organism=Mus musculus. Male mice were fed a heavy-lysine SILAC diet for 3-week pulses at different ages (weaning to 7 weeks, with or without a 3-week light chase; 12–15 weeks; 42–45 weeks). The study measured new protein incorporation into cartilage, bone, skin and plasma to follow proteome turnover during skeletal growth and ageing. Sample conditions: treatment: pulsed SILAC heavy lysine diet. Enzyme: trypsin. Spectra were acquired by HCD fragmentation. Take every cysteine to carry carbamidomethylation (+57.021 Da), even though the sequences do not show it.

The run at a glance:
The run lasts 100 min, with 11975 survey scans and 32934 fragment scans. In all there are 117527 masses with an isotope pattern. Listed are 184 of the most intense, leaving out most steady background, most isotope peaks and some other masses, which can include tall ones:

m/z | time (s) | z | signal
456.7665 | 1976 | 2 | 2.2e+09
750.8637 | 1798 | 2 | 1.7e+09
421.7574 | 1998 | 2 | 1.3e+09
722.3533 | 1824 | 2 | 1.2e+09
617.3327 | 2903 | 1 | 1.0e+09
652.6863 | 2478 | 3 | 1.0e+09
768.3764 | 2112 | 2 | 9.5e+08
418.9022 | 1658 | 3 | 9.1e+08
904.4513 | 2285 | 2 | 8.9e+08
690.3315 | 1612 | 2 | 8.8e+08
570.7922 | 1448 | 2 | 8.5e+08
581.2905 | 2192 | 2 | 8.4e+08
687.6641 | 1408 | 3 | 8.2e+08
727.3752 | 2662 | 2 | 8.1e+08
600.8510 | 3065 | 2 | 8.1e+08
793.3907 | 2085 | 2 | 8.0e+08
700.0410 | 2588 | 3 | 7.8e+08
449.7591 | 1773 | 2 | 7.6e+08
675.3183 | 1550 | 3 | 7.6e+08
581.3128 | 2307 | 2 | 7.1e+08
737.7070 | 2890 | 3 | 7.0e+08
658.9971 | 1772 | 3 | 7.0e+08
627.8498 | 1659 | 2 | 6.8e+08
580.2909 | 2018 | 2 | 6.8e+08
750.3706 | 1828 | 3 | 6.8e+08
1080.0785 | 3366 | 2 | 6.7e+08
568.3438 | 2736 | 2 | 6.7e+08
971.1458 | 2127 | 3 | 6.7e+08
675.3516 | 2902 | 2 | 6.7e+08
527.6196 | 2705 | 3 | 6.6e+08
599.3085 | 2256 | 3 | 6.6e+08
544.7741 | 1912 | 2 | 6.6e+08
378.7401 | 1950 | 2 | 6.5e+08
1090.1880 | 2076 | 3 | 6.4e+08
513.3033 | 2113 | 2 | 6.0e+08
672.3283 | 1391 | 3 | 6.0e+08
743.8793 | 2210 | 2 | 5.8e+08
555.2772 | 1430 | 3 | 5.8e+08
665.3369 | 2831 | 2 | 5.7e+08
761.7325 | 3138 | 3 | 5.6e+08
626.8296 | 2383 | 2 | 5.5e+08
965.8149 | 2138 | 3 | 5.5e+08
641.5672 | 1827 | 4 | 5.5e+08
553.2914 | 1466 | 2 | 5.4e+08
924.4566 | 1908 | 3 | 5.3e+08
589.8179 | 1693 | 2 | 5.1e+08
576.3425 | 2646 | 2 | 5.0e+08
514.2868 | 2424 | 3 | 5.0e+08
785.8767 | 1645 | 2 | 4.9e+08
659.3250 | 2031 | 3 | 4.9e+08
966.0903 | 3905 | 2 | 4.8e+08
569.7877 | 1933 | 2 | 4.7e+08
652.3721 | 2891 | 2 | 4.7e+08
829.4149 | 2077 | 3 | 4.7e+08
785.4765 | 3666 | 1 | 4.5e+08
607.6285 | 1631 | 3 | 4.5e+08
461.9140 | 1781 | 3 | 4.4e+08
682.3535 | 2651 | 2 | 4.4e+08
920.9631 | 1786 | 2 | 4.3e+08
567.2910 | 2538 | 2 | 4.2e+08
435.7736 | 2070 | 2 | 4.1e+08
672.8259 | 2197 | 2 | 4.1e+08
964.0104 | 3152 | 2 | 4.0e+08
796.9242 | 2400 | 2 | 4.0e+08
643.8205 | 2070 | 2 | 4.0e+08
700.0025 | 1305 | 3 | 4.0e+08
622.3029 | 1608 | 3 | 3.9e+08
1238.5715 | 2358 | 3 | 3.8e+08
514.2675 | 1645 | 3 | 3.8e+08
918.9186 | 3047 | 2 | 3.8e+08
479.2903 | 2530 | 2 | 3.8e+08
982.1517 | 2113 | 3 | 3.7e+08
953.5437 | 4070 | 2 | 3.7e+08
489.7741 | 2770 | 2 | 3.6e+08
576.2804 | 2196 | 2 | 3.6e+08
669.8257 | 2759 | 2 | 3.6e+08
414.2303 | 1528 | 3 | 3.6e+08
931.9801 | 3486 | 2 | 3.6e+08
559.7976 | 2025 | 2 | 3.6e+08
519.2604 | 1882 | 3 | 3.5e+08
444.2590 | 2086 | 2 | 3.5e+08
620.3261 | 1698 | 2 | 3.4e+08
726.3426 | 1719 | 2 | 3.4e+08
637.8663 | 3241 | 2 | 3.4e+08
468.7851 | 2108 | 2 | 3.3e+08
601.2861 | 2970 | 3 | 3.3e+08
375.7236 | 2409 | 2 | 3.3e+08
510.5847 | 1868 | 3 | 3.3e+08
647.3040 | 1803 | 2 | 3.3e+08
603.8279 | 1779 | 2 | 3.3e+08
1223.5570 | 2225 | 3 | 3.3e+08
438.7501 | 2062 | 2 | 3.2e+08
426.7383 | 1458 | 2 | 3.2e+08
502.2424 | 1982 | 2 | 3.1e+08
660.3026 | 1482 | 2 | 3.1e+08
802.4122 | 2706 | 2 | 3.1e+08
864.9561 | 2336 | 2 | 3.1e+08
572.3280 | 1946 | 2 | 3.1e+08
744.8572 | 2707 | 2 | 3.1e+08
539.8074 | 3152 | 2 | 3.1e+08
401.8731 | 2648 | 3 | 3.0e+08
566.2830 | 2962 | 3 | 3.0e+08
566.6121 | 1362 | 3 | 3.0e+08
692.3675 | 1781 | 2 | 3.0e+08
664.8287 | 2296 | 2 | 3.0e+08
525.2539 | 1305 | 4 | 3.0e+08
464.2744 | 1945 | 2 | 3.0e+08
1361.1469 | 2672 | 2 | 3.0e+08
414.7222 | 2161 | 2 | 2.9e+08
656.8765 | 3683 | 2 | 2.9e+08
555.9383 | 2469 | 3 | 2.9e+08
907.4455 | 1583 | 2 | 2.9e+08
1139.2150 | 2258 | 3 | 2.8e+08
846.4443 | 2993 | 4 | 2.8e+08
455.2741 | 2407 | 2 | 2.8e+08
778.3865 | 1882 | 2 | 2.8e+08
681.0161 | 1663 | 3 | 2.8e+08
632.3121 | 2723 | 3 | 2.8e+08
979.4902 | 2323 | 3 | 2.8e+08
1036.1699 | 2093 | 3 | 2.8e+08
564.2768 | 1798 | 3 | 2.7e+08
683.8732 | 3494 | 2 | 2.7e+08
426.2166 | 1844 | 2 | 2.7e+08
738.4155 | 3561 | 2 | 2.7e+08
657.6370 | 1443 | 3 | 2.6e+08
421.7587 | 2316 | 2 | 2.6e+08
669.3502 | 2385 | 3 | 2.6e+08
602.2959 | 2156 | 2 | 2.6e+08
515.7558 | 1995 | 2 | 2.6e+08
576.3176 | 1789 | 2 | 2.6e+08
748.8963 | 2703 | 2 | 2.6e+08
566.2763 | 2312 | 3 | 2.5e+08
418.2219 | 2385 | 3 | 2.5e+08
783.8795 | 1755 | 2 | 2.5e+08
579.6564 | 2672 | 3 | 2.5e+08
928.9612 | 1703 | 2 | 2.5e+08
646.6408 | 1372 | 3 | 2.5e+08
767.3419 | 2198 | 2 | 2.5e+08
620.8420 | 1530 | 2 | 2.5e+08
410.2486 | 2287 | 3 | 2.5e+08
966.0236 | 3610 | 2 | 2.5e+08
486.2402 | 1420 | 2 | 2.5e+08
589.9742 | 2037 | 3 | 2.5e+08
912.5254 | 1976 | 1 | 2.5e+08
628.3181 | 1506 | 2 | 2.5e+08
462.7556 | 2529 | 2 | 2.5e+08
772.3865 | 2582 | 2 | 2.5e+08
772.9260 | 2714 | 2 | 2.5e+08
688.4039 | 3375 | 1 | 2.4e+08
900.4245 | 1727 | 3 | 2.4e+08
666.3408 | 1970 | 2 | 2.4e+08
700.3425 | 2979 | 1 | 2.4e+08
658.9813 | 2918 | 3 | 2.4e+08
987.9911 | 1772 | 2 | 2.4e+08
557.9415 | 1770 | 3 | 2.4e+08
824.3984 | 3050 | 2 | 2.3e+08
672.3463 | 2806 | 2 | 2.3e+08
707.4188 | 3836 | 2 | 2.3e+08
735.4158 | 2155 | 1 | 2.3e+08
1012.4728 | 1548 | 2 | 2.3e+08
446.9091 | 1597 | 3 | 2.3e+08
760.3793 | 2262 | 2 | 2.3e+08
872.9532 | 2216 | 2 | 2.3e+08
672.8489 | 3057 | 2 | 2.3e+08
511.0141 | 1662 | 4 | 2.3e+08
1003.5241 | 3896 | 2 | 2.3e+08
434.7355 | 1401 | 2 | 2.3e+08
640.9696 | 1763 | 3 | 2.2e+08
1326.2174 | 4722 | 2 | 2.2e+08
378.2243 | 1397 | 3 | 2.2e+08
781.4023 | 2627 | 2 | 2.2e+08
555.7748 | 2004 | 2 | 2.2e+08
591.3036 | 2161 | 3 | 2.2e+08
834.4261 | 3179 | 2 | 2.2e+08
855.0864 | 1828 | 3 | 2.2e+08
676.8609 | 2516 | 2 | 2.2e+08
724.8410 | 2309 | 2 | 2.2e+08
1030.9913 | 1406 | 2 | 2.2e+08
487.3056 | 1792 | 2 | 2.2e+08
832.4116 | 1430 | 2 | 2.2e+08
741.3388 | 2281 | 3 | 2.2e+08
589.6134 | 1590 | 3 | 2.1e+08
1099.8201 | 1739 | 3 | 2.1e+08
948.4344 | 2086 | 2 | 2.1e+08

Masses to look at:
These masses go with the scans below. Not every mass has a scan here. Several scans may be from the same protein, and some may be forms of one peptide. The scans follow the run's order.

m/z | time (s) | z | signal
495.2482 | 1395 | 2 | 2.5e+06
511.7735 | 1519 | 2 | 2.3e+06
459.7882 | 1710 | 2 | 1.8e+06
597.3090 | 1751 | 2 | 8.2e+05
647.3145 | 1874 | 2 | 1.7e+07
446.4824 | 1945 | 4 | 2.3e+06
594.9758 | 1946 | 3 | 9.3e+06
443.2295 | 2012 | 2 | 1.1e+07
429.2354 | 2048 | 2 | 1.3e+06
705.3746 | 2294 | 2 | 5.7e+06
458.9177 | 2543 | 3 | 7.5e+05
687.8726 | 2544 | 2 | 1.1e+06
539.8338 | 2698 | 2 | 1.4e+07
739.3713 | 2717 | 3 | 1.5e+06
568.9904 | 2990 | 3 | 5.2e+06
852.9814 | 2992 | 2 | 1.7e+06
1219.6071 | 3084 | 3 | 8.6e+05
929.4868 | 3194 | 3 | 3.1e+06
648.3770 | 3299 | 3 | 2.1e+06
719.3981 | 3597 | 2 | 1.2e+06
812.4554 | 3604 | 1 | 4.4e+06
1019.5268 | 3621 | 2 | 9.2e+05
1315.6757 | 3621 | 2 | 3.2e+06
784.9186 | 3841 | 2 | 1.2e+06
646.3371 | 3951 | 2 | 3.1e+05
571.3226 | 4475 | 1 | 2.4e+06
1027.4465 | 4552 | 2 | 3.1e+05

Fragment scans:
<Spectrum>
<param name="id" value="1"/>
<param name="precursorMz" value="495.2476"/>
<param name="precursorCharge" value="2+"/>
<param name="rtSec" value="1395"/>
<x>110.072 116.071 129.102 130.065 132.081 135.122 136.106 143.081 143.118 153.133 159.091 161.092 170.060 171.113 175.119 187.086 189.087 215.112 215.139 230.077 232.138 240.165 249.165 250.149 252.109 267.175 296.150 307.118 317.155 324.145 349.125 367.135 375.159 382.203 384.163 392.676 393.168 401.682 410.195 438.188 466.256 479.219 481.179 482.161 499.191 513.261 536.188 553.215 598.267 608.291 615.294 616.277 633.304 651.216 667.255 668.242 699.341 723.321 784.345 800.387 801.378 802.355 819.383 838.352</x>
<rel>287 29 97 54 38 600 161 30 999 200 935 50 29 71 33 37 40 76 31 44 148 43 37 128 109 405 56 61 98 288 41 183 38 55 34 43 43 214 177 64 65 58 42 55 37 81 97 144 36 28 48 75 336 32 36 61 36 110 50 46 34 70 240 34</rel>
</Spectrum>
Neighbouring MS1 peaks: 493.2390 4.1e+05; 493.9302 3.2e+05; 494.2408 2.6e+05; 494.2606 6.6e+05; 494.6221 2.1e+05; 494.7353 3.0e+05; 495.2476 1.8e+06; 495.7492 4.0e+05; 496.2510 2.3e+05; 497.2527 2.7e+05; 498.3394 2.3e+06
What it could be:
1) GIWHNDNK[+6.0201], 99%
Protein: Creatine kinase M-type (Ckm, P07310) (or a close relative)
Fragment ions: 110.072 imm. H, 135.122 y1-H2O, 136.106 y1-NH3, 143.118 a2, 153.133 y1, 159.091 imm. W, 171.113 b2, 230.077 int ND, 249.165 y2-H2O, 250.149 y2-NH3, 252.109 int HN, 267.175 y2, 296.150 int WH-CO, 317.155 y5++, 324.145 int WH, 367.135 int HND, 382.203 y3, 401.682 y6-NH3++, 410.195 y6++, 438.188 int WHN, 479.219 y4-NH3, 481.179 int HNDN, 553.215 int WHND, 608.291 b5, 615.294 y5-H2O, 616.277 y5-NH3, 633.304 y5, 723.321 b6, 801.378 y6-H2O, 802.355 y6-NH3, 819.383 y6

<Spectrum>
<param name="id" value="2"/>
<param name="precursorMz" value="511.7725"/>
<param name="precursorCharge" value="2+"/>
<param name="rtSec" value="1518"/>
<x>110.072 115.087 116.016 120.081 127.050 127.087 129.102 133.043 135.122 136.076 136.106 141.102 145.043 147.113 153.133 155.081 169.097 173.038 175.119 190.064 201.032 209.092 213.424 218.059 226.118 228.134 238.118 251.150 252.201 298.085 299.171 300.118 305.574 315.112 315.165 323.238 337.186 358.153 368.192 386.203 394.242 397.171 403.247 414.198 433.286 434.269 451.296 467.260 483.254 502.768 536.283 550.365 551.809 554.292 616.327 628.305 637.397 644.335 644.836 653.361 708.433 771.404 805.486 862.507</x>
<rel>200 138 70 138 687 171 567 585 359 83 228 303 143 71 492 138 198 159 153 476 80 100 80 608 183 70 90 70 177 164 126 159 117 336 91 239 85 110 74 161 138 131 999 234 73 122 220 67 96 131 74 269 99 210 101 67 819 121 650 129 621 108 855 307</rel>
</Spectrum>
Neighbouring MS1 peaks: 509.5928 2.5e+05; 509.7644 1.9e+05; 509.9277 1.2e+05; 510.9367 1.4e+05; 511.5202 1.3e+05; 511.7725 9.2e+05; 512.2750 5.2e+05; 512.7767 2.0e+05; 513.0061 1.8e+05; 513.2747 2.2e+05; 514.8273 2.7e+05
What it could be:
1) CGPASVQAVK[+6.0201], 99%
Protein: Coagulation factor XIII A chain (F13a1, Q8BH61)
Fragment ions: 127.087 int GP-CO, 133.043 a1, 135.122 y1-H2O, 136.106 y1-NH3, 141.102 int PA-CO, 153.133 y1, 155.081 int GP, 169.097 int PA, 190.064 a2, 218.059 b2, 226.118 int GPA, 228.134 int VQ, 252.201 y2, 299.171 int VQA, 315.112 b3, 315.165 int SVQ, 323.238 y3, 386.203 int ASVQ, 394.242 y8-H2O++, 403.247 y8++, 433.286 y4-H2O, 434.269 y4-NH3, 451.296 y4, 483.254 int PASVQ, 502.768 prec-H2O++, 550.365 y5, 554.292 int PASVQA, 637.397 y6, 708.433 y7, 805.486 y8, 862.507 y9

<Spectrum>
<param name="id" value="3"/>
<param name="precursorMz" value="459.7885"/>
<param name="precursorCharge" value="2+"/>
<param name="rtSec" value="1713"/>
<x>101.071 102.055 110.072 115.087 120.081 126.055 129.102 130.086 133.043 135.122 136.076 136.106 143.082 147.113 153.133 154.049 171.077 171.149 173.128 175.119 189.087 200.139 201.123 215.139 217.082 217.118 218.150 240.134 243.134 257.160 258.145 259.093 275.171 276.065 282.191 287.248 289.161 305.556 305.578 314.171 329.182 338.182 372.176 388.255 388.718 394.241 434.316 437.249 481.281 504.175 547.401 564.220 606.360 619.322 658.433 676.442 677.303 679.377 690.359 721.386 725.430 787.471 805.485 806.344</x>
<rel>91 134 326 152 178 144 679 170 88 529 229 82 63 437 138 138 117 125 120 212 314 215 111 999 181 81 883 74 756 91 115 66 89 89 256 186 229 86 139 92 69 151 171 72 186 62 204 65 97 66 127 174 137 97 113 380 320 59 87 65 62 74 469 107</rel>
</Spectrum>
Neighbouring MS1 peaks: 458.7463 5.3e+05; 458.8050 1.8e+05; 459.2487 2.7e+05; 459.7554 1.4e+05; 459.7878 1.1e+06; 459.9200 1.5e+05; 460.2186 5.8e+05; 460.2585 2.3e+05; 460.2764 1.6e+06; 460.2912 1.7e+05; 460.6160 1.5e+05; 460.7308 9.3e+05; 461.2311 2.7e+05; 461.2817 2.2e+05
What it could be:
1) IEEIFK[+6.0201]K[+6.0201], 99%
Protein: Creatine kinase M-type (Ckm, P07310)
Fragment ions: 102.055 imm. E, 120.081 imm. F, 135.122 y1-H2O, 136.106 y1-NH3, 153.133 y1, 215.139 a2, 243.134 b2, 287.248 y2, 372.176 b3, 394.241 y6-H2O++, 434.316 y3, 547.401 y4, 658.433 y5-H2O, 676.442 y5, 787.471 y6-H2O, 805.485 y6

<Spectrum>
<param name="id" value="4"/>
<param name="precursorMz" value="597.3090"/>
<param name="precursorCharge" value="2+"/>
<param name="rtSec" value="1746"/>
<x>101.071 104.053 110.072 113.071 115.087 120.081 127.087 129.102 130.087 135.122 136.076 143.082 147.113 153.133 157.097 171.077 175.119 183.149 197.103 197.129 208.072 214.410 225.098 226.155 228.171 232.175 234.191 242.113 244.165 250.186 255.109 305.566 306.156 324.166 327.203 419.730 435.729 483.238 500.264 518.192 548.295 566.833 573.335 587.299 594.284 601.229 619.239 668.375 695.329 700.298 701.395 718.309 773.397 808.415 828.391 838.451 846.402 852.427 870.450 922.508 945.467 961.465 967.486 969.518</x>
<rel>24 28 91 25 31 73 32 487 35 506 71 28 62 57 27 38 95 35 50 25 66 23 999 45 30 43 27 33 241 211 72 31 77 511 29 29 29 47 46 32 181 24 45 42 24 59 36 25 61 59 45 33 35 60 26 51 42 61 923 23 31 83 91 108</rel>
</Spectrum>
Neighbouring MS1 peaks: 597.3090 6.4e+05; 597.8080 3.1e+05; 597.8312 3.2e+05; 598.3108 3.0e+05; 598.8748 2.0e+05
What it could be:
1) SHVPSVSPPMR, 99%
Protein: Basement membrane-specific heparan sulfate proteoglycan core protein (Hspg2, E9PZ16)
Fragment ions: 104.053 imm. M, 110.072 imm. H, 175.119 y1, 197.103 a2, 197.129 int VP, 225.098 b2, 306.156 y2, 324.166 b3, 435.729 y8++, 483.238 y4-NH3, 500.264 y4, 587.299 y5, 773.397 y7, 870.450 y8, 969.518 y9

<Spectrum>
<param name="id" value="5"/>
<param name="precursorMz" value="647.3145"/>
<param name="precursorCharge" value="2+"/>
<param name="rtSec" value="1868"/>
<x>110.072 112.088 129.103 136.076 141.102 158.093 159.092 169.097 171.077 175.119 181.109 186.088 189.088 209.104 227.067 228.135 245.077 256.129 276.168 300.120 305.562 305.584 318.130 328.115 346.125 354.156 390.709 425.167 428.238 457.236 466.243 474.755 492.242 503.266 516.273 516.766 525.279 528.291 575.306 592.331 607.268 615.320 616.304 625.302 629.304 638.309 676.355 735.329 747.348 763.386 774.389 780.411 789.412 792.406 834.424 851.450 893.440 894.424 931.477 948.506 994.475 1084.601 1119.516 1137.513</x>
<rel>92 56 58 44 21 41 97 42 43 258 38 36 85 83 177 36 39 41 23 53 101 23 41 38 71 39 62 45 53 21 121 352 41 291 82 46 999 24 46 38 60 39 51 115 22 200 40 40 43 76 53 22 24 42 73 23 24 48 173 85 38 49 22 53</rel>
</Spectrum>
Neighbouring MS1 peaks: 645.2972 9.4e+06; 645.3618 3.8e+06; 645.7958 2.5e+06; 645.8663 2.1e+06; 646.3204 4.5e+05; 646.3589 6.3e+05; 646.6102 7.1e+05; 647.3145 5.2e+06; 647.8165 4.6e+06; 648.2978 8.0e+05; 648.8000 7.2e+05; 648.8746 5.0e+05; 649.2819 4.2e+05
What it could be:
1) [+42.0106]-SDTPASTFGGRR, 99%
Protein: Coagulation factor XIII A chain (F13a1, Q8BH61)
Fragment ions: 112.088 imm. R-NH3, 141.102 int PA-CO, 158.093 y1-NH3, 169.097 int PA, 171.077 int ST-H2O, 175.119 y1, 189.088 int ST, 227.067 b2-H2O, 245.077 b2, 256.129 int PAS, 318.130 a3, 328.115 b3-H2O, 346.125 b3, 390.709 y7++, 425.167 b4-H2O, 428.238 y4-NH3, 466.243 y9-NH3++, 474.755 y9++, 516.273 y10-H2O++, 516.766 y10-NH3++, 525.279 y10++, 575.306 y5-NH3, 592.331 y5, 638.309 prec-H2O++, 676.355 y6-NH3, 763.386 y7-NH3, 780.411 y7, 834.424 y8-NH3, 851.450 y8, 931.477 y9-NH3, 948.506 y9, 1119.516 b11

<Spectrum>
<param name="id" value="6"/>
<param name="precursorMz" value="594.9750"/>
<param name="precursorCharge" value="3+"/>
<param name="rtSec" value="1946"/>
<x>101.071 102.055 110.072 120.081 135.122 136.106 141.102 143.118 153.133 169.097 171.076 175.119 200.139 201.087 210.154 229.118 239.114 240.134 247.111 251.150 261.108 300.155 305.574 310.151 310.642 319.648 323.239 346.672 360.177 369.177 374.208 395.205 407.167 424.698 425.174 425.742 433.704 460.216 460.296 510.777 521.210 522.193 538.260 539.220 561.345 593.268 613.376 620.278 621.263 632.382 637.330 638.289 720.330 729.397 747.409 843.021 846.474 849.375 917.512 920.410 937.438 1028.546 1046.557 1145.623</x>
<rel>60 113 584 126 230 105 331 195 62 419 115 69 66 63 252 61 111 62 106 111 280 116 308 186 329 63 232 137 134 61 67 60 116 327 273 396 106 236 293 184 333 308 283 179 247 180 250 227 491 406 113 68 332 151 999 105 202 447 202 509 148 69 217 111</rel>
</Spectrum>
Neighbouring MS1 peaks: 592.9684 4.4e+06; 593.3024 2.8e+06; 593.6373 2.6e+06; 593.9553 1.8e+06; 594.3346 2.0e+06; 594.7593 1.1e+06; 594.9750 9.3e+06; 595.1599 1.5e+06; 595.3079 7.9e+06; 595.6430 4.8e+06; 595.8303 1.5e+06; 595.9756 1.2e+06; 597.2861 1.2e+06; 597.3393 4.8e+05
What it could be:
1) QDGTHVVEAVDATHIGK[+6.0201], 99%
Protein: Coagulation factor XIII A chain (F13a1, Q8BH61)
Fragment ions: 101.071 a1, 102.055 imm. E, 110.072 imm. H, 135.122 y1-H2O, 136.106 y1-NH3, 153.133 y1, 201.087 int EA, 210.154 y2, 229.118 int VE, 239.114 int TH, 251.150 int HI, 261.108 b5-H2O++, 300.155 int VEA, 310.151 int ATH, 310.642 b6-H2O++, 319.648 b6++, 323.239 y3, 360.177 b7-H2O++, 374.208 y7++, 395.205 int GTHV, 424.698 b8-H2O++, 425.174 int DATH, 433.704 b8++, 460.216 b9-H2O++, 460.296 y4, 521.210 b5-H2O, 522.193 b5-NH3, 539.220 b5, 561.345 y5, 620.278 b6-H2O, 621.263 b6-NH3, 632.382 y6, 638.289 b6, 720.330 b7-NH3, 729.397 y7-H2O, 747.409 y7, 846.474 y8, 849.375 b8-NH3, 917.512 y9, 920.410 b9-NH3, 937.438 b9, 1028.546 y10-H2O, 1046.557 y10, 1145.623 y11

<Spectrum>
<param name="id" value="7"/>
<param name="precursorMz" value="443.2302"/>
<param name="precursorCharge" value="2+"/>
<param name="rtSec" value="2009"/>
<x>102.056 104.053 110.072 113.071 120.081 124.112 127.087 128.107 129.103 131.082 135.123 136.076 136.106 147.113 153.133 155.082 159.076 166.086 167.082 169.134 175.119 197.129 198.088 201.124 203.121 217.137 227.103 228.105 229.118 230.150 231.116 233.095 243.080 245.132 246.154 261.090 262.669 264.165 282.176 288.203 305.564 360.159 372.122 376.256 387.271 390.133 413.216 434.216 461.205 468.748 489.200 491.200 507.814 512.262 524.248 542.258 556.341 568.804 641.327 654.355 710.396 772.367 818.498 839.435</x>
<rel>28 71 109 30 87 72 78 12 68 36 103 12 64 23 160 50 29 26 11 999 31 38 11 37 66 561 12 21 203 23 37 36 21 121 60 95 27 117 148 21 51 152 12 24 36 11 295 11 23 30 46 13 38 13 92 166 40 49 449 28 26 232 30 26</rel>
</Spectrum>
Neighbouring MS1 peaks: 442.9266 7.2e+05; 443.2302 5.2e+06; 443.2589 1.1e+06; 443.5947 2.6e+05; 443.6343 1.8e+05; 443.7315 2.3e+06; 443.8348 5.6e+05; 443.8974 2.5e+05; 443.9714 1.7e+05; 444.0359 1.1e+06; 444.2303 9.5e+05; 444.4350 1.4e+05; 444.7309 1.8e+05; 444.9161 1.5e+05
What it could be:
1) LMVEMEK[+6.0201], 99%
Protein: Creatine kinase M-type (Ckm, P07310)
Fragment ions: 102.056 imm. E, 104.053 imm. M, 135.123 y1-H2O, 136.106 y1-NH3, 153.133 y1, 201.124 int VE-CO, 203.121 int MV-CO, 217.137 a2, 229.118 int VE, 231.116 int MV, 233.095 int EM-CO, 243.080 int EM-H2O, 245.132 b2, 261.090 int EM, 264.165 y2-H2O, 282.176 y2, 360.159 int MVE, 372.122 int EME-H2O, 390.133 int EME, 413.216 y3, 489.200 int VEME, 491.200 int MVEM, 524.248 y4-H2O, 542.258 y4, 641.327 y5, 772.367 y6

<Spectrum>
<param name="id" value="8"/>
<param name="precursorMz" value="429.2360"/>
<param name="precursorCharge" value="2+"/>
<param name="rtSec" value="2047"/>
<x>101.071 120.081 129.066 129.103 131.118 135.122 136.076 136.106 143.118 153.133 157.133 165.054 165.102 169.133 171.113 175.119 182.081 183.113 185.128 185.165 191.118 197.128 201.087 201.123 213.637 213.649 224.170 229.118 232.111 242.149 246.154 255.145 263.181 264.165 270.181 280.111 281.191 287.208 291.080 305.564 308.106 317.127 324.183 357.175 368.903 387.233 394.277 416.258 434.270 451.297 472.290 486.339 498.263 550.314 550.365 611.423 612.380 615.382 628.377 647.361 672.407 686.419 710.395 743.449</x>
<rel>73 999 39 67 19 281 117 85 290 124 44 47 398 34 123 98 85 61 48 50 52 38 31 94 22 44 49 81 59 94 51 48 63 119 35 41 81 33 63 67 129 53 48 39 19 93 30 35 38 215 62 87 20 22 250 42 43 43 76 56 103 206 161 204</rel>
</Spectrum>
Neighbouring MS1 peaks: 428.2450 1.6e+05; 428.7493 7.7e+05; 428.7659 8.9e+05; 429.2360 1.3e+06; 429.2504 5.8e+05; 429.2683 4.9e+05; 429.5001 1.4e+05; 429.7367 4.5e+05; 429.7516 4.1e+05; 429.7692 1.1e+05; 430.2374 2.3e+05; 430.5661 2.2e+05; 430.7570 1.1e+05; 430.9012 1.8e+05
What it could be:
1) FCVGLQK[+6.0201], 99%
Protein: Creatine kinase M-type (Ckm, P07310)
Fragment ions: 101.071 imm. Q, 120.081 imm. F, 135.122 y1-H2O, 136.106 y1-NH3, 153.133 y1, 263.181 y2-H2O, 264.165 y2-NH3, 270.181 int VGL, 280.111 a2, 281.191 y2, 308.106 b2, 317.127 int CVG, 394.277 y3, 434.270 y4-NH3, 451.297 y4, 550.365 y5, 710.395 y6

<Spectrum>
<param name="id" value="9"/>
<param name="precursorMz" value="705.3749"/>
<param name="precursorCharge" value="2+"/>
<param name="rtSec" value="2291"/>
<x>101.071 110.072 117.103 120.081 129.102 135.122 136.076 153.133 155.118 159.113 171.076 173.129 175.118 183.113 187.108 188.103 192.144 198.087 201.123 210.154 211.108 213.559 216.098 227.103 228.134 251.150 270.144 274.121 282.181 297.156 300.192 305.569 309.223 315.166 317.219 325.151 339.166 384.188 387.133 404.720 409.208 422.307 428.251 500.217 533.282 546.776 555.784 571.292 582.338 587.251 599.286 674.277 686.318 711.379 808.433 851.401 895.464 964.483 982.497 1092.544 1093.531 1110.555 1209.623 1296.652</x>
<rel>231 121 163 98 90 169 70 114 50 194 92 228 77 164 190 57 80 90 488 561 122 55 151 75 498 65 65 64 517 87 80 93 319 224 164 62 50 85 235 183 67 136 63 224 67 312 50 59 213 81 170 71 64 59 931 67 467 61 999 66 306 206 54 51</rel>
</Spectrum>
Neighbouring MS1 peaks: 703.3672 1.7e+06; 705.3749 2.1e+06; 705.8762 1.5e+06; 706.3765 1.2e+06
What it could be:
1) LSVQSSPECIVGK[+6.0201], 99%
Protein: Coagulation factor XIII A chain (F13a1, Q8BH61)
Fragment ions: 101.071 imm. Q, 135.122 y1-H2O, 153.133 y1, 159.113 int SV-CO, 173.129 a2, 183.113 b2-H2O, 187.108 int SV, 188.103 int QS-CO, 192.144 y2-H2O, 198.087 int QS-H2O, 201.123 b2, 210.154 y2, 216.098 int QS, 227.103 int PE, 228.134 int VQ, 274.121 int CI, 282.181 b3-H2O, 297.156 int SVQ-H2O, 300.192 b3, 309.223 y3, 315.166 int SVQ, 387.133 int PEC, 404.720 y7++, 422.307 y4, 428.251 b4, 500.217 int PECI, 546.776 y10-H2O++, 555.784 y10++, 582.338 y5, 599.286 int PECIV, 711.379 y6, 808.433 y7, 895.464 y8, 964.483 y9-H2O, 982.497 y9, 1092.544 y10-H2O, 1093.531 y10-NH3, 1110.555 y10, 1209.623 y11, 1296.652 y12

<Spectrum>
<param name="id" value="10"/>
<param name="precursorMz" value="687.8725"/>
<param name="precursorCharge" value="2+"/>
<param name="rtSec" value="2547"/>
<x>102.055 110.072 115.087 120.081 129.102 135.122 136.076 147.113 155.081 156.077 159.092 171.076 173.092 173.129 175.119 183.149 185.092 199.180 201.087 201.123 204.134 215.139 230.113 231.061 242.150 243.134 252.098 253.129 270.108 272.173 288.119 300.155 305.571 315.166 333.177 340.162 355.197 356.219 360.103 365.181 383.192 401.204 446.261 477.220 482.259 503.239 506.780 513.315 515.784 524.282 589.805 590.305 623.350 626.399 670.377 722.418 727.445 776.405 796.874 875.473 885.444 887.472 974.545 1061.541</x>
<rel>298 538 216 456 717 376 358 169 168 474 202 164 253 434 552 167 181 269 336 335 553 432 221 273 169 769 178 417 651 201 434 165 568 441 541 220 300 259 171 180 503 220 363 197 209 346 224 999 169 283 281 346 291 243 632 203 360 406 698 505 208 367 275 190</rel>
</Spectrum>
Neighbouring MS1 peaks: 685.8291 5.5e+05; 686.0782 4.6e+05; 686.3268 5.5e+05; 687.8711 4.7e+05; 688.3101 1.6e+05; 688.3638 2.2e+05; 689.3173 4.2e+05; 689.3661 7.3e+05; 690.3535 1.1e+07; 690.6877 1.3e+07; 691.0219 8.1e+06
What it could be:
1) EASIVVSVLHSPH, 99%
Protein: Basement membrane-specific heparan sulfate proteoglycan core protein (Hspg2, E9PZ16)
Fragment ions: 102.055 a1, 110.072 imm. H, 156.077 y1, 173.092 a2, 201.087 b2, 253.129 y2, 270.108 b3-H2O, 288.119 b3, 340.162 y3, 383.192 b4-H2O, 401.204 b4, 477.220 y4, 482.259 b5-H2O, 590.305 y5, 623.350 y12++, 776.405 y7, 875.473 y8, 974.545 y9

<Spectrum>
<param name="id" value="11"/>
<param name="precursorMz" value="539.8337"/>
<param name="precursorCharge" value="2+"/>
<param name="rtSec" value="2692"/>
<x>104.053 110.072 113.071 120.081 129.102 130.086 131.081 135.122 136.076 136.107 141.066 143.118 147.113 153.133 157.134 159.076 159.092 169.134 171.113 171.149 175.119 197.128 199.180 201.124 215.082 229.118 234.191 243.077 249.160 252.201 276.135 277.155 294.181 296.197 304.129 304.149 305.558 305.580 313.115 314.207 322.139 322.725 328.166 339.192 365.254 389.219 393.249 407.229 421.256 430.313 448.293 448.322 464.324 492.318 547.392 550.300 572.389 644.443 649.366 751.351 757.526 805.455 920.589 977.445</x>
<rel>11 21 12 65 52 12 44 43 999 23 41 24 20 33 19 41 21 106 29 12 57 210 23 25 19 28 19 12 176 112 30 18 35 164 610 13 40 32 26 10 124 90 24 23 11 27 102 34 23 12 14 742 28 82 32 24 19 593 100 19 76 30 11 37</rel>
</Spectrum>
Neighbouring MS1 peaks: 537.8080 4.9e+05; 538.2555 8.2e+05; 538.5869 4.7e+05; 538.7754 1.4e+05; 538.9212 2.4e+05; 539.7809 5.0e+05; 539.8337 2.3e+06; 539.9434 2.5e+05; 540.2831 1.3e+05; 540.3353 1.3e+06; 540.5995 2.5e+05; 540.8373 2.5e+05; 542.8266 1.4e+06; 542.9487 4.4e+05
What it could be:
1) GTYIPVPVVK[+6.0201], 99%
Protein: Coagulation factor XIII A chain (F13a1, Q8BH61)
Fragment ions: 131.081 a2, 135.122 y1-H2O, 136.076 imm. Y, 136.107 y1-NH3, 141.066 b2-H2O, 153.133 y1, 159.076 b2, 169.134 int PV-CO, 197.128 int PV, 234.191 y2-H2O, 249.160 int YI-CO, 252.201 y2, 277.155 int YI, 294.181 int PVP, 296.197 int VPV, 304.129 b3-H2O, 322.139 b3, 322.725 y6++, 393.249 int PVPV, 430.313 y4-H2O, 448.322 y4, 492.318 int PVPVV, 547.392 y5, 644.443 y6, 757.526 y7, 920.589 y8

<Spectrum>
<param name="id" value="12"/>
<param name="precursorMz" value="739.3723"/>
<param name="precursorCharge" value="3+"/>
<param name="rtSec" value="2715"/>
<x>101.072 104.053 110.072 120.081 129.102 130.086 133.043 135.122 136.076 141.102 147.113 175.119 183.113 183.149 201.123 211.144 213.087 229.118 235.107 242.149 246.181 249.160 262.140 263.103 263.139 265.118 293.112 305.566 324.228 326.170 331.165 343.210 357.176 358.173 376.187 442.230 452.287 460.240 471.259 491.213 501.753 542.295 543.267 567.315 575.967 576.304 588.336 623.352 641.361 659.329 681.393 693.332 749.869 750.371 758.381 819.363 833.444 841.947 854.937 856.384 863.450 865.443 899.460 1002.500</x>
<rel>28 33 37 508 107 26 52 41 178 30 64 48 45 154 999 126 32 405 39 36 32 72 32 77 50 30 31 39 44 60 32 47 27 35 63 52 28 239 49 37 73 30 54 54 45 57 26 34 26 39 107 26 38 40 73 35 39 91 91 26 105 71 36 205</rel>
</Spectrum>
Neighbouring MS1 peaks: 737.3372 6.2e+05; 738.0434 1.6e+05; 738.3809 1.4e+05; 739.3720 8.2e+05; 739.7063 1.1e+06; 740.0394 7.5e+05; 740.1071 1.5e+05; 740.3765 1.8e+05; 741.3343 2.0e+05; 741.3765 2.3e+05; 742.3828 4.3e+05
What it could be:
1) DLFDPIIQDR[+0.9840]HGGYKPTDK, 98%
Protein: Creatine kinase M-type (Ckm, P07310)
Fragment ions: 101.072 imm. Q, 110.072 imm. H, 120.081 imm. F, 129.102 y1-H2O, 130.086 y1-NH3, 136.076 imm. Y, 147.113 y1, 183.149 int PI-CO, 201.123 a2, 211.144 int PI, 213.087 int DP, 229.118 b2, 235.107 int FD-CO, 242.149 int IQ, 262.140 y2, 263.103 int FD, 324.228 int PII, 326.170 int DPI, 357.176 int IQD, 358.173 b3-H2O, 376.187 b3, 442.230 y4-H2O, 452.287 int PIIQ, 460.240 y4, 491.213 b4, 501.753 y9++, 567.315 int PIIQD, 588.336 y5, 693.332 y12-NH3++, 749.869 y13-NH3++, 750.371 y13-NH3++ isotope, 758.381 y13++, 854.937 y15-NH3++, 863.450 y15++, 865.443 y8, 1002.500 y9

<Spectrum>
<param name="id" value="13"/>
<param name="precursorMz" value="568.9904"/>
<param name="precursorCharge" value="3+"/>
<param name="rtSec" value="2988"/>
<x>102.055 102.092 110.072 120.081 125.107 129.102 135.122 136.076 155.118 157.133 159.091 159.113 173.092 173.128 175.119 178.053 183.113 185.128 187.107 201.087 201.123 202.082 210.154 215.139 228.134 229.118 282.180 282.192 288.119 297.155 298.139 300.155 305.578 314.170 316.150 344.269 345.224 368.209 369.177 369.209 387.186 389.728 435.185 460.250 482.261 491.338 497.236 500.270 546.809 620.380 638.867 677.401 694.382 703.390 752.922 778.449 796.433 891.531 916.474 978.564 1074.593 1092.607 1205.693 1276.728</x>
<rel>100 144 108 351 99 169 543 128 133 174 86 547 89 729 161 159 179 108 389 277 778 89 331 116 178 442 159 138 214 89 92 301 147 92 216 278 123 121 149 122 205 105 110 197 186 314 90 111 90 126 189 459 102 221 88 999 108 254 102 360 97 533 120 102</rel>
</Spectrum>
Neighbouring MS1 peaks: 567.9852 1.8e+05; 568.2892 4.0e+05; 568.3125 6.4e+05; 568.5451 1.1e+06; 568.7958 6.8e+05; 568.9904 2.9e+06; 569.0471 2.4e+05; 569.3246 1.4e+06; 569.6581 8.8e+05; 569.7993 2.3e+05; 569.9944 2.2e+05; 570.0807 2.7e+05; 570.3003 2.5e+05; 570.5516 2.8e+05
What it could be:
1) LSVEALNSLTGEFK[+6.0201]GK[+6.0201], 99%
Protein: Creatine kinase M-type (Ckm, P07310)
Fragment ions: 102.055 imm. E, 120.081 imm. F, 135.122 y1-H2O, 157.133 int AL-CO, 159.113 int SV-CO, 173.092 int EA-CO, 173.128 a2, 183.113 b2-H2O, 185.128 int AL, 187.107 int SV, 201.087 int EA, 201.123 b2, 202.082 int NS, 210.154 y2, 215.139 int LT, 228.134 int LN, 229.118 int VE, 282.180 b3-H2O, 282.192 int FK[+6.0201], 288.119 int TGE, 298.139 int SVE-H2O, 300.155 int VEA, 314.170 int EAL, 316.150 int SVE, 344.269 y3, 387.186 int SVEA, 389.728 y7++, 435.185 int TGEF, 482.261 b5-H2O, 491.338 y4, 500.270 b5, 546.809 y10++, 620.380 y5, 638.867 y12++, 677.401 y6, 694.382 y13-H2O++, 703.390 y13++, 752.922 y14++, 778.449 y7, 796.433 y15++, 891.531 y8, 978.564 y9, 1074.593 y10-H2O, 1092.607 y10, 1205.693 y11, 1276.728 y12

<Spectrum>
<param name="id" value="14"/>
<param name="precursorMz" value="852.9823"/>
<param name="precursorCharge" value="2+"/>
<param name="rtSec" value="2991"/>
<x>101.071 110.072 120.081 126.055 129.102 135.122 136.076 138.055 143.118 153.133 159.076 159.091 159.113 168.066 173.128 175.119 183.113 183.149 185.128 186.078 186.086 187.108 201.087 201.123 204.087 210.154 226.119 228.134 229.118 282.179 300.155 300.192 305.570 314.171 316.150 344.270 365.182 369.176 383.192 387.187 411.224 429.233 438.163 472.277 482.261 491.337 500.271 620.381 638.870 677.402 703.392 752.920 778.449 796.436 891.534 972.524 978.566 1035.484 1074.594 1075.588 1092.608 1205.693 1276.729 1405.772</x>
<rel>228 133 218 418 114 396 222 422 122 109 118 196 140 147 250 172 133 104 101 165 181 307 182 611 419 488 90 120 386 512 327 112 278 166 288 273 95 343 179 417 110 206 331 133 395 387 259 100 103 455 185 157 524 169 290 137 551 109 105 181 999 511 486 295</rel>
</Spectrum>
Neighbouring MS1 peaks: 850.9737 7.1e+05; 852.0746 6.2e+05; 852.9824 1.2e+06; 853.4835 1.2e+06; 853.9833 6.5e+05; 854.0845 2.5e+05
Same neutral mass as scan 13, at another charge and at about the same time. The peaks in common include scan 13's y9, y10, y11, y12, y12++, y13++, y14++ and y15++.
What it could be:
1) LSVEALNSLTGEFK[+6.0201]GK[+6.0201], 99%
Protein: Creatine kinase M-type (Ckm, P07310)
Fragment ions: 120.081 imm. F, 135.122 y1-H2O, 153.133 y1, 159.076 int TG, 159.113 int SV-CO, 173.128 a2, 183.113 b2-H2O, 185.128 int AL, 187.108 int SV, 201.087 int EA, 201.123 b2, 210.154 y2, 228.134 int LN, 229.118 int VE, 282.179 b3-H2O, 300.155 int VEA, 300.192 b3, 314.171 int EAL, 316.150 int SVE, 344.270 y3, 387.187 int SVEA, 411.224 b4-H2O, 429.233 b4, 472.277 a5, 482.261 b5-H2O, 491.337 y4, 500.271 b5, 620.381 y5, 638.870 y12++, 677.402 y6, 703.392 y13++, 752.920 y14++, 778.449 y7, 796.436 y15++, 891.534 y8, 978.566 y9, 1074.594 y10-H2O, 1075.588 y10-NH3, 1092.608 y10, 1205.693 y11, 1276.729 y12, 1405.772 y13

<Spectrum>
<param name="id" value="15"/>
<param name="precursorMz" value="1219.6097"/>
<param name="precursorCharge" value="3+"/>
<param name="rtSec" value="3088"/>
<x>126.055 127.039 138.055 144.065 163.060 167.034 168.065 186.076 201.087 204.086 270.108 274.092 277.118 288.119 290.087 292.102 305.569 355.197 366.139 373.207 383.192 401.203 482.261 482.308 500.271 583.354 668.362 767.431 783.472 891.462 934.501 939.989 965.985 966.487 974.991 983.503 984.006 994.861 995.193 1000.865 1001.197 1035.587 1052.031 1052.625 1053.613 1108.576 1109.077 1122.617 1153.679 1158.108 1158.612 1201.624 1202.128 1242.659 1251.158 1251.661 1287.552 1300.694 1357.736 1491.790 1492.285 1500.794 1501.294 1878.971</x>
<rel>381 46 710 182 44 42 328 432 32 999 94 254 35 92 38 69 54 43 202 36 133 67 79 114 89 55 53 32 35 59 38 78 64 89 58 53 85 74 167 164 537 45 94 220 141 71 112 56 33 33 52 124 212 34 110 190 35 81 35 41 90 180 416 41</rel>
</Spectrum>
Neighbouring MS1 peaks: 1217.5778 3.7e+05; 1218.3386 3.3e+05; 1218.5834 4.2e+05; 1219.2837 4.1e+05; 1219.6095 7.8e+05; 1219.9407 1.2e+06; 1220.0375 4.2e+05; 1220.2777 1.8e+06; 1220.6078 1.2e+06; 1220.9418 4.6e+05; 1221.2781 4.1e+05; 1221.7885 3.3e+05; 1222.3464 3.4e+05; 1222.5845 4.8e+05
What it could be:
1) EASIVVSVLHSPHSGPSYTPATSITPPIR with O-linked sugar of composition HexNAc1Hex1NeuAc1 (+656.228 Da) (unlocalised), 90%
Protein: Basement membrane-specific heparan sulfate proteoglycan core protein (Hspg2, E9PZ16)
Fragment ions: 138.055 ox HexNAc fragment, 144.065 ox HexNAc fragment, 168.065 ox HexNAc-2H2O, 186.076 ox HexNAc-H2O, 201.087 b2, 204.086 ox HexNAc, 270.108 b3-H2O, 274.092 ox NeuAc-H2O, 288.119 b3, 292.102 ox NeuAc, 366.139 ox HexHexNAc, 373.207 a4, 383.192 b4-H2O, 401.203 b4, 482.261 b5-H2O, 482.308 y4, 500.271 b5, 583.354 y5, 668.362 b7-H2O, 767.431 b8-H2O, 783.472 y7, 891.462 y17++, 939.989 y18++, 965.985 b19-H2O++, 966.487 b19-H2O++ isotope, 974.991 b19++, 983.503 y19++, 984.006 y19++ isotope, 1000.865 Y0+++, 1001.197 Y0+++ isotope, 1035.587 b10, 1052.031 y20++, 1108.576 y21++, 1109.077 y21++ isotope, 1122.617 b11, 1158.108 y22++, 1158.612 y22++ isotope, 1201.624 y23++, 1202.128 y23++ isotope, 1251.158 y24++, 1251.661 y24++ isotope, 1300.694 y25++, 1878.971 y18

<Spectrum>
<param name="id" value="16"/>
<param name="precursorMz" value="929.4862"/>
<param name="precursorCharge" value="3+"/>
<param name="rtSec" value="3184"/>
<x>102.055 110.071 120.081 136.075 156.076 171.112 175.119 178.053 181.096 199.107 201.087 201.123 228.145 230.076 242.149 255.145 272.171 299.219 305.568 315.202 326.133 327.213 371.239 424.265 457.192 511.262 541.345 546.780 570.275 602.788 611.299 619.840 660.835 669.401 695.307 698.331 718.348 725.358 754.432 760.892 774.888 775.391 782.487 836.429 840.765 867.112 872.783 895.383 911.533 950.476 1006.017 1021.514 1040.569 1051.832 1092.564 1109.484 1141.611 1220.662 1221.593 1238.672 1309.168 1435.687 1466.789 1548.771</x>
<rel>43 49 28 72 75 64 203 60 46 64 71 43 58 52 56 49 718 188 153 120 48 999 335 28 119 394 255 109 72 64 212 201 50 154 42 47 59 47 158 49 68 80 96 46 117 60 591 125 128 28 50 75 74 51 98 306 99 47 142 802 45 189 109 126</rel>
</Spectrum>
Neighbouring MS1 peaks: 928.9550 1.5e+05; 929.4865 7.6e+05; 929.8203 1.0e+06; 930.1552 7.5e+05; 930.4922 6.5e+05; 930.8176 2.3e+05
What it could be:
1) RAVPPNNSNAAEVDLPTEELQGLVPR, 99%
Protein: Coagulation factor XIII A chain (F13a1, Q8BH61)
Fragment ions: 102.055 imm. E, 171.112 int AV, 175.119 y1, 181.096 int PT-H2O, 199.107 int PT, 201.087 int AE, 228.145 b2, 242.149 int LQ, 255.145 y2-NH3, 272.171 y2, 299.219 a3, 327.213 b3, 371.239 y3, 424.265 b4, 457.192 int PTEE, 511.262 b10++, 541.345 y5, 546.780 b11++, 570.275 int PTEEL, 602.788 b12-NH3++, 611.299 b12++, 619.840 y11++, 660.835 b13++, 669.401 y6, 698.331 int PTEELQ, 718.348 b14++, 774.888 b15++, 775.391 b15++ isotope, 782.487 y7, 836.429 b8, 911.533 y8, 950.476 b9, 1021.514 b10, 1040.569 y9, 1141.611 y10, 1220.662 y11-H2O, 1221.593 b12, 1238.672 y11, 1435.687 b14, 1466.789 y13, 1548.771 b15

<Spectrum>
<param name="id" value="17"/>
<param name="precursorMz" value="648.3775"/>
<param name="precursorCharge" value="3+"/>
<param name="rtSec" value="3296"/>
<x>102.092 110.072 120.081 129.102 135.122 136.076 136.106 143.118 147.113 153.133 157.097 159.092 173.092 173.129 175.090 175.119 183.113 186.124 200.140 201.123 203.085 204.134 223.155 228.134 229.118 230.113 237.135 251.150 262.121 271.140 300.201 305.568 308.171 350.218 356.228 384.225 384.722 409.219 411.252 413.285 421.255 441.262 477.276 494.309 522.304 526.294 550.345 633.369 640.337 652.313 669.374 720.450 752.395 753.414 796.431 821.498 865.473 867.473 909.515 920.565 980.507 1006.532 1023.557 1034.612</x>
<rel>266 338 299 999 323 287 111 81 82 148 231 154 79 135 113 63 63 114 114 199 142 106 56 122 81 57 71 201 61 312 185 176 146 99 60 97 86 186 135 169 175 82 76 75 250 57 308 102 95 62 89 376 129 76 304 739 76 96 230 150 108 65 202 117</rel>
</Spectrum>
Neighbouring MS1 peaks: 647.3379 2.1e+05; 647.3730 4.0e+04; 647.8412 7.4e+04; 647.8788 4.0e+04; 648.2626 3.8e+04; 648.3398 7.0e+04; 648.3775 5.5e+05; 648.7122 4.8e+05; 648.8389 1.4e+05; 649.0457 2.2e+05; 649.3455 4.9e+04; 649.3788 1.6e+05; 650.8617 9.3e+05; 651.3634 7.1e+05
What it could be:
1) GVNLK[+6.0201]DYLNVTAVHLFK[+6.0201], 99%
Protein: Coagulation factor XIII A chain (F13a1, Q8BH61)
Fragment ions: 110.072 imm. H, 120.081 imm. F, 129.102 a2, 135.122 y1-H2O, 136.076 imm. Y, 136.106 y1-NH3, 153.133 y1, 157.097 b2, 173.092 int TA, 173.129 int VT-CO, 183.113 int VT-H2O, 200.140 int NL-CO, 201.123 int VT, 223.155 int HL-CO, 228.134 int NL, 237.135 int VH, 251.150 int HL, 271.140 b3, 300.201 y2, 308.171 int AVH, 350.218 int VHL, 356.228 a4, 384.225 b4, 409.219 int TAVH, 411.252 y7++, 413.285 y3, 421.255 int AVHL, 477.276 int NLK[+6.0201]D, 526.294 int LK[+6.0201]DY, 550.345 y4, 633.369 b6, 720.450 y6, 796.431 b7, 821.498 y7, 909.515 b8, 920.565 y8, 1006.532 b9-NH3, 1023.557 b9, 1034.612 y9

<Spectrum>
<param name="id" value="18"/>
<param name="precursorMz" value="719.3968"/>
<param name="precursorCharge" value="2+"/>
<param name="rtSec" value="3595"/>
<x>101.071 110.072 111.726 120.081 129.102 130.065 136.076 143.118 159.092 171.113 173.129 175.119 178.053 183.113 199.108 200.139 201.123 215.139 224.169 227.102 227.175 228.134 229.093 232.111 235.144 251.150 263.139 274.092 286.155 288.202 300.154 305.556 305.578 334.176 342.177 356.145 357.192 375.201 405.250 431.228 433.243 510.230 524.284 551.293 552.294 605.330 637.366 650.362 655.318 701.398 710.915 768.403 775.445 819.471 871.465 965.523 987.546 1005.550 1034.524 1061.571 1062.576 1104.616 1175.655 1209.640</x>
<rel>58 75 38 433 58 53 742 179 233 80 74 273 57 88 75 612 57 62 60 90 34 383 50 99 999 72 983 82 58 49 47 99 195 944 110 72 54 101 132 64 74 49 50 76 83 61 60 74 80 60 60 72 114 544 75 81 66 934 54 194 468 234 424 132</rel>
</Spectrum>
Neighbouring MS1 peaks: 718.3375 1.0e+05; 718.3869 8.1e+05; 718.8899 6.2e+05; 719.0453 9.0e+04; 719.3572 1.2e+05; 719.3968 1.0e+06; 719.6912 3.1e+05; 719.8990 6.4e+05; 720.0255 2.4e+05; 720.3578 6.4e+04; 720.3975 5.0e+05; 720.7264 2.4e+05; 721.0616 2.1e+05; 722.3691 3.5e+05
What it could be:
1) YVAVWTPYGILR, 99%
Protein: Coagulation factor XIII A chain (F13a1, Q8BH61)
Fragment ions: 136.076 imm. Y, 143.118 int VA-CO, 159.092 imm. W, 171.113 int VA, 175.119 y1, 199.108 int TP, 227.175 int IL, 235.144 a2, 263.139 b2, 286.155 int VW, 288.202 y2, 334.176 b3, 357.192 int AVW, 405.250 a4, 431.228 int PYGI, 433.243 b4, 701.398 y6-NH3, 819.471 y7, 987.546 y8-H2O, 1005.550 y8, 1104.616 y9, 1175.655 y10

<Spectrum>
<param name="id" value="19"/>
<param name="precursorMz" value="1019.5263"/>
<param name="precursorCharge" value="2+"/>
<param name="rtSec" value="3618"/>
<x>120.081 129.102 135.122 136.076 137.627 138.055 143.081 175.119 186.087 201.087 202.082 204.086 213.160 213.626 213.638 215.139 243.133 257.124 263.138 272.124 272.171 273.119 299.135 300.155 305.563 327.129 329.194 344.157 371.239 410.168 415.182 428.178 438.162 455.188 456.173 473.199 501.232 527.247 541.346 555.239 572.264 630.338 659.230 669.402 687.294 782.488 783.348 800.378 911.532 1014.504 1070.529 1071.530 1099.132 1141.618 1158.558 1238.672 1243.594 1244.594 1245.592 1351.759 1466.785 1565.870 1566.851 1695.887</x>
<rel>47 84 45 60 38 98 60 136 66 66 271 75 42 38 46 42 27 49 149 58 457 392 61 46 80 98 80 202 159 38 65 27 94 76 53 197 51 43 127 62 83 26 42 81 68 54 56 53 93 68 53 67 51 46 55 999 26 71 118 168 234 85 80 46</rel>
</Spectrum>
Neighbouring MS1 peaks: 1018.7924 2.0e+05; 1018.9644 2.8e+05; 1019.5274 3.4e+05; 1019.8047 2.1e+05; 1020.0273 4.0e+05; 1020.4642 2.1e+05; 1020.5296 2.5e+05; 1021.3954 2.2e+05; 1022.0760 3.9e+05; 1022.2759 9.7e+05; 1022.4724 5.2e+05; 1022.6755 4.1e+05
Relative to scan 16, the neutral mass is about 748.40 Da lighter. The peaks in common include that scan's y3, y5, y6, y7, y8, y10, y11 and y13. Shifted by that mass: that scan's b9 to 202.082 (b2 here), b10 to 273.119 (b3 here), b12 to 473.199 (b5 here), b14 to 687.294 (b7 here), b15 to 800.378 (b8 here).
What it could be:
1) SNAAEVDLPTEELQGLVPR, 99%
Protein: Coagulation factor XIII A chain (F13a1, Q8BH61)
Fragment ions: 143.081 int AA, 175.119 y1, 186.087 int NA, 201.087 int AE, 202.082 b2, 213.160 int LV, 215.139 int EL-CO, 243.133 int EL, 257.124 int NAA, 272.124 int AAE, 272.171 y2, 273.119 b3, 300.155 int AEV, 327.129 b4-NH3, 344.157 b4, 371.239 y3, 415.182 int AEVD, 455.188 b5-H2O, 456.173 b5-NH3, 473.199 b5, 541.346 y5, 555.239 b6-NH3, 572.264 b6, 669.402 y6, 687.294 b7, 782.488 y7, 783.348 b8-NH3, 800.378 b8, 911.532 y8, 1141.618 y10, 1238.672 y11, 1351.759 y12, 1466.785 y13

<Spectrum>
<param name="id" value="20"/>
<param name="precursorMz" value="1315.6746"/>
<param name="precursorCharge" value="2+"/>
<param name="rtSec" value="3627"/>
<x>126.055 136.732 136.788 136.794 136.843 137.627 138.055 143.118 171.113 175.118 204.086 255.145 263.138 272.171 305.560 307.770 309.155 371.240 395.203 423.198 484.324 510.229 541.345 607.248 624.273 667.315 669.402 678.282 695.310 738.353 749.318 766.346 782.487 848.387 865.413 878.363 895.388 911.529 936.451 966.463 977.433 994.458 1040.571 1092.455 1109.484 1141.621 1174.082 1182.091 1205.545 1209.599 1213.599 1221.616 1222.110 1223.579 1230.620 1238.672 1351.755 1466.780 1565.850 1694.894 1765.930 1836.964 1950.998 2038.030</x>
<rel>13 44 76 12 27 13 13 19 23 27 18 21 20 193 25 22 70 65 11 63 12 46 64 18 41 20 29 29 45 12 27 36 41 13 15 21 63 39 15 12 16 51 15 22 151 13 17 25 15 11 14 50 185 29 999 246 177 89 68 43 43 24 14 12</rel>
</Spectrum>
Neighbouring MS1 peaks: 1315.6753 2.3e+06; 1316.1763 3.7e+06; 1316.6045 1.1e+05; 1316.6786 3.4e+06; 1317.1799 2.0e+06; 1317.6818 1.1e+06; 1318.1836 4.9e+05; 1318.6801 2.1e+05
Relative to scan 16, this peptide measures about 156.10 Da lighter. Recurring here: scan 16's y5, y6, y7, y8, y9, y10, y11 and y13. Shifted by that mass: that scan's b3 to 171.113 (b2 here), b10 to 865.413 (b9 here).
What it could be:
1) AVPPNNSNAAEVDLPTEELQGLVPR, 99%
Protein: Coagulation factor XIII A chain (F13a1, Q8BH61)
Fragment ions: 143.118 a2, 171.113 b2, 175.118 y1, 255.145 y2-NH3, 272.171 y2, 309.155 int PPN, 371.240 y3, 423.198 int PPNN, 484.324 y4, 510.229 int PPNNS, 541.345 y5, 624.273 int PPNNSN, 669.402 y6, 782.487 y7, 848.387 b9-NH3, 865.413 b9, 911.529 y8, 936.451 b10, 1040.571 y9, 1141.621 y10, 1182.091 y22++, 1221.616 y23-H2O++, 1222.110 y23-NH3++, 1230.620 y23++, 1238.672 y11, 1351.755 y12, 1466.780 y13, 1565.850 y14, 1694.894 y15, 1765.930 y16, 1836.964 y17, 1950.998 y18, 2038.030 y19

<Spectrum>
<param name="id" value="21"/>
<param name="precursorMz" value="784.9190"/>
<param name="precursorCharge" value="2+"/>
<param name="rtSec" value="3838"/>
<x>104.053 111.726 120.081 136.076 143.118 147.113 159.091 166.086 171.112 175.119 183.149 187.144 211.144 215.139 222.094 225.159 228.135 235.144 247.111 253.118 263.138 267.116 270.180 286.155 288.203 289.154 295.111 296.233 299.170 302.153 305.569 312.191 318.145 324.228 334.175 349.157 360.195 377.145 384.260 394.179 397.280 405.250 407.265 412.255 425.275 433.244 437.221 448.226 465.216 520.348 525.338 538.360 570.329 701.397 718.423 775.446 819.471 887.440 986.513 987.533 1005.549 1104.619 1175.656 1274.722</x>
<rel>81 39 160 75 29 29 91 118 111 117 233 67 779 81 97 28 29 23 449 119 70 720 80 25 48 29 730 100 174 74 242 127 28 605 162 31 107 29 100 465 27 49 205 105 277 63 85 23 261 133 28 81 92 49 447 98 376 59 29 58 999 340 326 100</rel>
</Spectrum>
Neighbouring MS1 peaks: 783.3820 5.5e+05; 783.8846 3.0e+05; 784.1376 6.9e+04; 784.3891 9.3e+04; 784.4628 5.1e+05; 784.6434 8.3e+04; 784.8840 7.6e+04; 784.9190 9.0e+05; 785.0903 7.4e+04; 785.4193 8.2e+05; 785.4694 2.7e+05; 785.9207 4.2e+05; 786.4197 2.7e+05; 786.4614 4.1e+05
Relative to scan 18, the neutral mass is about 131.04 Da heavier. Shared peaks include scan 18's y1, y2, y7, y8, y9 and y10. Moved by the same mass: scan 18's b2 to 394.179 (b3 here), b3 to 465.216 (b4 here).
What it could be:
1) MYVAVWTPYGILR, 99%
Protein: Coagulation factor XIII A chain (F13a1, Q8BH61)
Fragment ions: 104.053 imm. M, 136.076 imm. Y, 143.118 int VA-CO, 159.091 imm. W, 171.112 int VA, 175.119 y1, 235.144 int YV-CO, 263.138 int YV, 267.116 a2, 270.180 int VAV, 286.155 int VW, 288.203 y2, 295.111 b2, 318.145 int PYG, 334.175 int YVA, 384.260 y3-NH3, 394.179 b3, 433.244 int YVAV, 437.221 a4, 465.216 b4, 701.397 y6-NH3, 718.423 y6, 819.471 y7, 987.533 y8-H2O, 1005.549 y8, 1104.619 y9, 1175.656 y10, 1274.722 y11

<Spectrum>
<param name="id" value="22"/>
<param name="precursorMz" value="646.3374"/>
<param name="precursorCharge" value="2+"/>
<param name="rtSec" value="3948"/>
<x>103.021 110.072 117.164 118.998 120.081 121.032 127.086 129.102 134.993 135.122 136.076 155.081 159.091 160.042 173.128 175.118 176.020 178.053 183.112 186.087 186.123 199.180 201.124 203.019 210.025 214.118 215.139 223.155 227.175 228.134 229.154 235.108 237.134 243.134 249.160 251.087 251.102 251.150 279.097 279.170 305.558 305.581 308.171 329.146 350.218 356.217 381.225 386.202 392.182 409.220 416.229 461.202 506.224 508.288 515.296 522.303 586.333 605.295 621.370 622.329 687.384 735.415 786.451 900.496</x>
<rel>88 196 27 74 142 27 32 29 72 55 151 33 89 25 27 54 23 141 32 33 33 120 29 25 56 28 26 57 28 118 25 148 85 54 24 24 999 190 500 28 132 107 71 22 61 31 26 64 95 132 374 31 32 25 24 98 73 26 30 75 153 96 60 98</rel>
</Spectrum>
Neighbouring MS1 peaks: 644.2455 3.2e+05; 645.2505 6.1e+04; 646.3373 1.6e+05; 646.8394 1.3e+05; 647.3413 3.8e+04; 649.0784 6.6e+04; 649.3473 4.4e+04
What it could be:
1) DYLNVTAVHLF, 99%
Protein: Coagulation factor XIII A chain (F13a1, Q8BH61)
Fragment ions: 110.072 imm. H, 120.081 imm. F, 136.076 imm. Y, 173.128 int VT-CO, 183.112 int VT-H2O, 186.123 int NV-CO, 201.124 int VT, 214.118 int NV, 223.155 int HL-CO, 228.134 int LN, 237.134 int VH, 251.102 a2, 251.150 int HL, 279.097 b2, 279.170 y2, 308.171 int AVH, 350.218 int VHL, 386.202 int NVTA, 392.182 b3, 409.220 int TAVH, 416.229 y3, 506.224 b4, 515.296 y4, 586.333 y5, 605.295 b5, 687.384 y6, 786.451 y7, 900.496 y8

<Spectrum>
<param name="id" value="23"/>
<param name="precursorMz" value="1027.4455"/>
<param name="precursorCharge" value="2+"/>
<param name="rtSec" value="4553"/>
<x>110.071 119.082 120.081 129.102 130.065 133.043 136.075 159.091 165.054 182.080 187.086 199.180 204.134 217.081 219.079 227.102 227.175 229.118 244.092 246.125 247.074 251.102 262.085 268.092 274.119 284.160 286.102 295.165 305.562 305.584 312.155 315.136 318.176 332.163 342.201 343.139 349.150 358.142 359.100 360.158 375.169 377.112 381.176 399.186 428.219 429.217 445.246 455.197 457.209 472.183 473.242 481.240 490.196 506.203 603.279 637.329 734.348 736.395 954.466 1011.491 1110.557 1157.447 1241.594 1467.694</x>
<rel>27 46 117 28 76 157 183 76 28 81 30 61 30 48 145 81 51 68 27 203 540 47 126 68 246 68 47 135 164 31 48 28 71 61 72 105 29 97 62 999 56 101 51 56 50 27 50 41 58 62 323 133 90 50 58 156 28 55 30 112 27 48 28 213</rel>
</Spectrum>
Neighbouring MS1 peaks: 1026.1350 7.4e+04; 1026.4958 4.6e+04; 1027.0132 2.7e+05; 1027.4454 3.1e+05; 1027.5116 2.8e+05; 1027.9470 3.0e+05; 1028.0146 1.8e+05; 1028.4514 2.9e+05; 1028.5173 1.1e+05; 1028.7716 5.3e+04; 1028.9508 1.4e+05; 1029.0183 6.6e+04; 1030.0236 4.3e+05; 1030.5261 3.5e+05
What it could be:
1) SWSYGQFEDGILDTCLY, 90%
Protein: Coagulation factor XIII A chain (F13a1, Q8BH61)
Fragment ions: 120.081 imm. F, 133.043 imm. C(cam), 136.075 imm. Y, 159.091 imm. W, 182.080 y1, 246.125 a2, 274.119 b2, 295.165 y2, 342.201 int ILD, 343.139 b3-H2O, 349.150 int YGQ, 359.100 int DTC-H2O, 375.169 int TCL, 377.112 int DTC, 455.197 y3, 490.196 int LDTC, 506.203 b4-H2O, 954.466 y8, 1157.447 b10

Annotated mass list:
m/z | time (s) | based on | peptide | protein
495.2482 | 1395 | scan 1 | GIWHNDNK[+6.0201] | Ckm (or a close relative)
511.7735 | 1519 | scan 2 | CGPASVQAVK[+6.0201] | F13a1
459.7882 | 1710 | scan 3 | IEEIFK[+6.0201]K[+6.0201] | Ckm
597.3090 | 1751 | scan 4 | SHVPSVSPPMR | Hspg2
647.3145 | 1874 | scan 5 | [+42.0106]-SDTPASTFGGRR | F13a1
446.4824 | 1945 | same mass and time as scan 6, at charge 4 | QDGTHVVEAVDATHIGK[+6.0201] | F13a1
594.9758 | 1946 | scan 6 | QDGTHVVEAVDATHIGK[+6.0201] | F13a1
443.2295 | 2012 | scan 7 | LMVEMEK[+6.0201] | Ckm
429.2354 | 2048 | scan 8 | FCVGLQK[+6.0201] | Ckm
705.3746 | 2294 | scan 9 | LSVQSSPECIVGK[+6.0201] | F13a1
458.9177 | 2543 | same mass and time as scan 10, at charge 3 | EASIVVSVLHSPH | Hspg2
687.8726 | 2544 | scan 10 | EASIVVSVLHSPH | Hspg2
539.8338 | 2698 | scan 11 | GTYIPVPVVK[+6.0201] | F13a1
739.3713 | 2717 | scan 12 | DLFDPIIQDR[+0.9840]HGGYKPTDK | Ckm
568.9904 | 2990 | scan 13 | LSVEALNSLTGEFK[+6.0201]GK[+6.0201] | Ckm
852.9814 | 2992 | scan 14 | LSVEALNSLTGEFK[+6.0201]GK[+6.0201] | Ckm
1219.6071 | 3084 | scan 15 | EASIVVSVLHSPHSGPSYTPATSITPPIR plus O-linked sugar of composition HexNAc1Hex1NeuAc1 (+656.228 Da), site not determined | Hspg2
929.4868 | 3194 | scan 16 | RAVPPNNSNAAEVDLPTEELQGLVPR | F13a1
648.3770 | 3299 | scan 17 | GVNLK[+6.0201]DYLNVTAVHLFK[+6.0201] | F13a1
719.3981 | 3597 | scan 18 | YVAVWTPYGILR | F13a1
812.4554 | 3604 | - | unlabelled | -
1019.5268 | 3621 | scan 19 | SNAAEVDLPTEELQGLVPR | F13a1
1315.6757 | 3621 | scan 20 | AVPPNNSNAAEVDLPTEELQGLVPR | F13a1
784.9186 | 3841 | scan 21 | MYVAVWTPYGILR | F13a1
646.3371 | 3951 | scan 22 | DYLNVTAVHLF | F13a1
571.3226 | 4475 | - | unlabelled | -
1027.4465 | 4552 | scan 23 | SWSYGQFEDGILDTCLY | F13a1

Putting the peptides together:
- Scans 1, 3, 7, 8, 12, 13 and 14: 6 peptides of Creatine kinase M-type (Ckm, P07310). These scans cover residues 87-105, 157-172, 216-223, 253-266 and 359-365 of its 381 residues. 1 of the peptides could also come from a close relative.
- Scans 2, 5, 6, 9, 11, 16, 17, 18, 19, 20, 21, 22 and 23: 13 peptides of Coagulation factor XIII A chain (F13a1, Q8BH61). These scans cover residues 2-55, 115-124, 145-157, 160-172, 225-241, 410-419 and 447-463 of its 732 residues.
- Scans 4, 10 and 15: 3 peptides of Basement membrane-specific heparan sulfate proteoglycan core protein (Hspg2, E9PZ16). These scans cover residues 2126-2154 and 2621-2631 of its 4383 residues.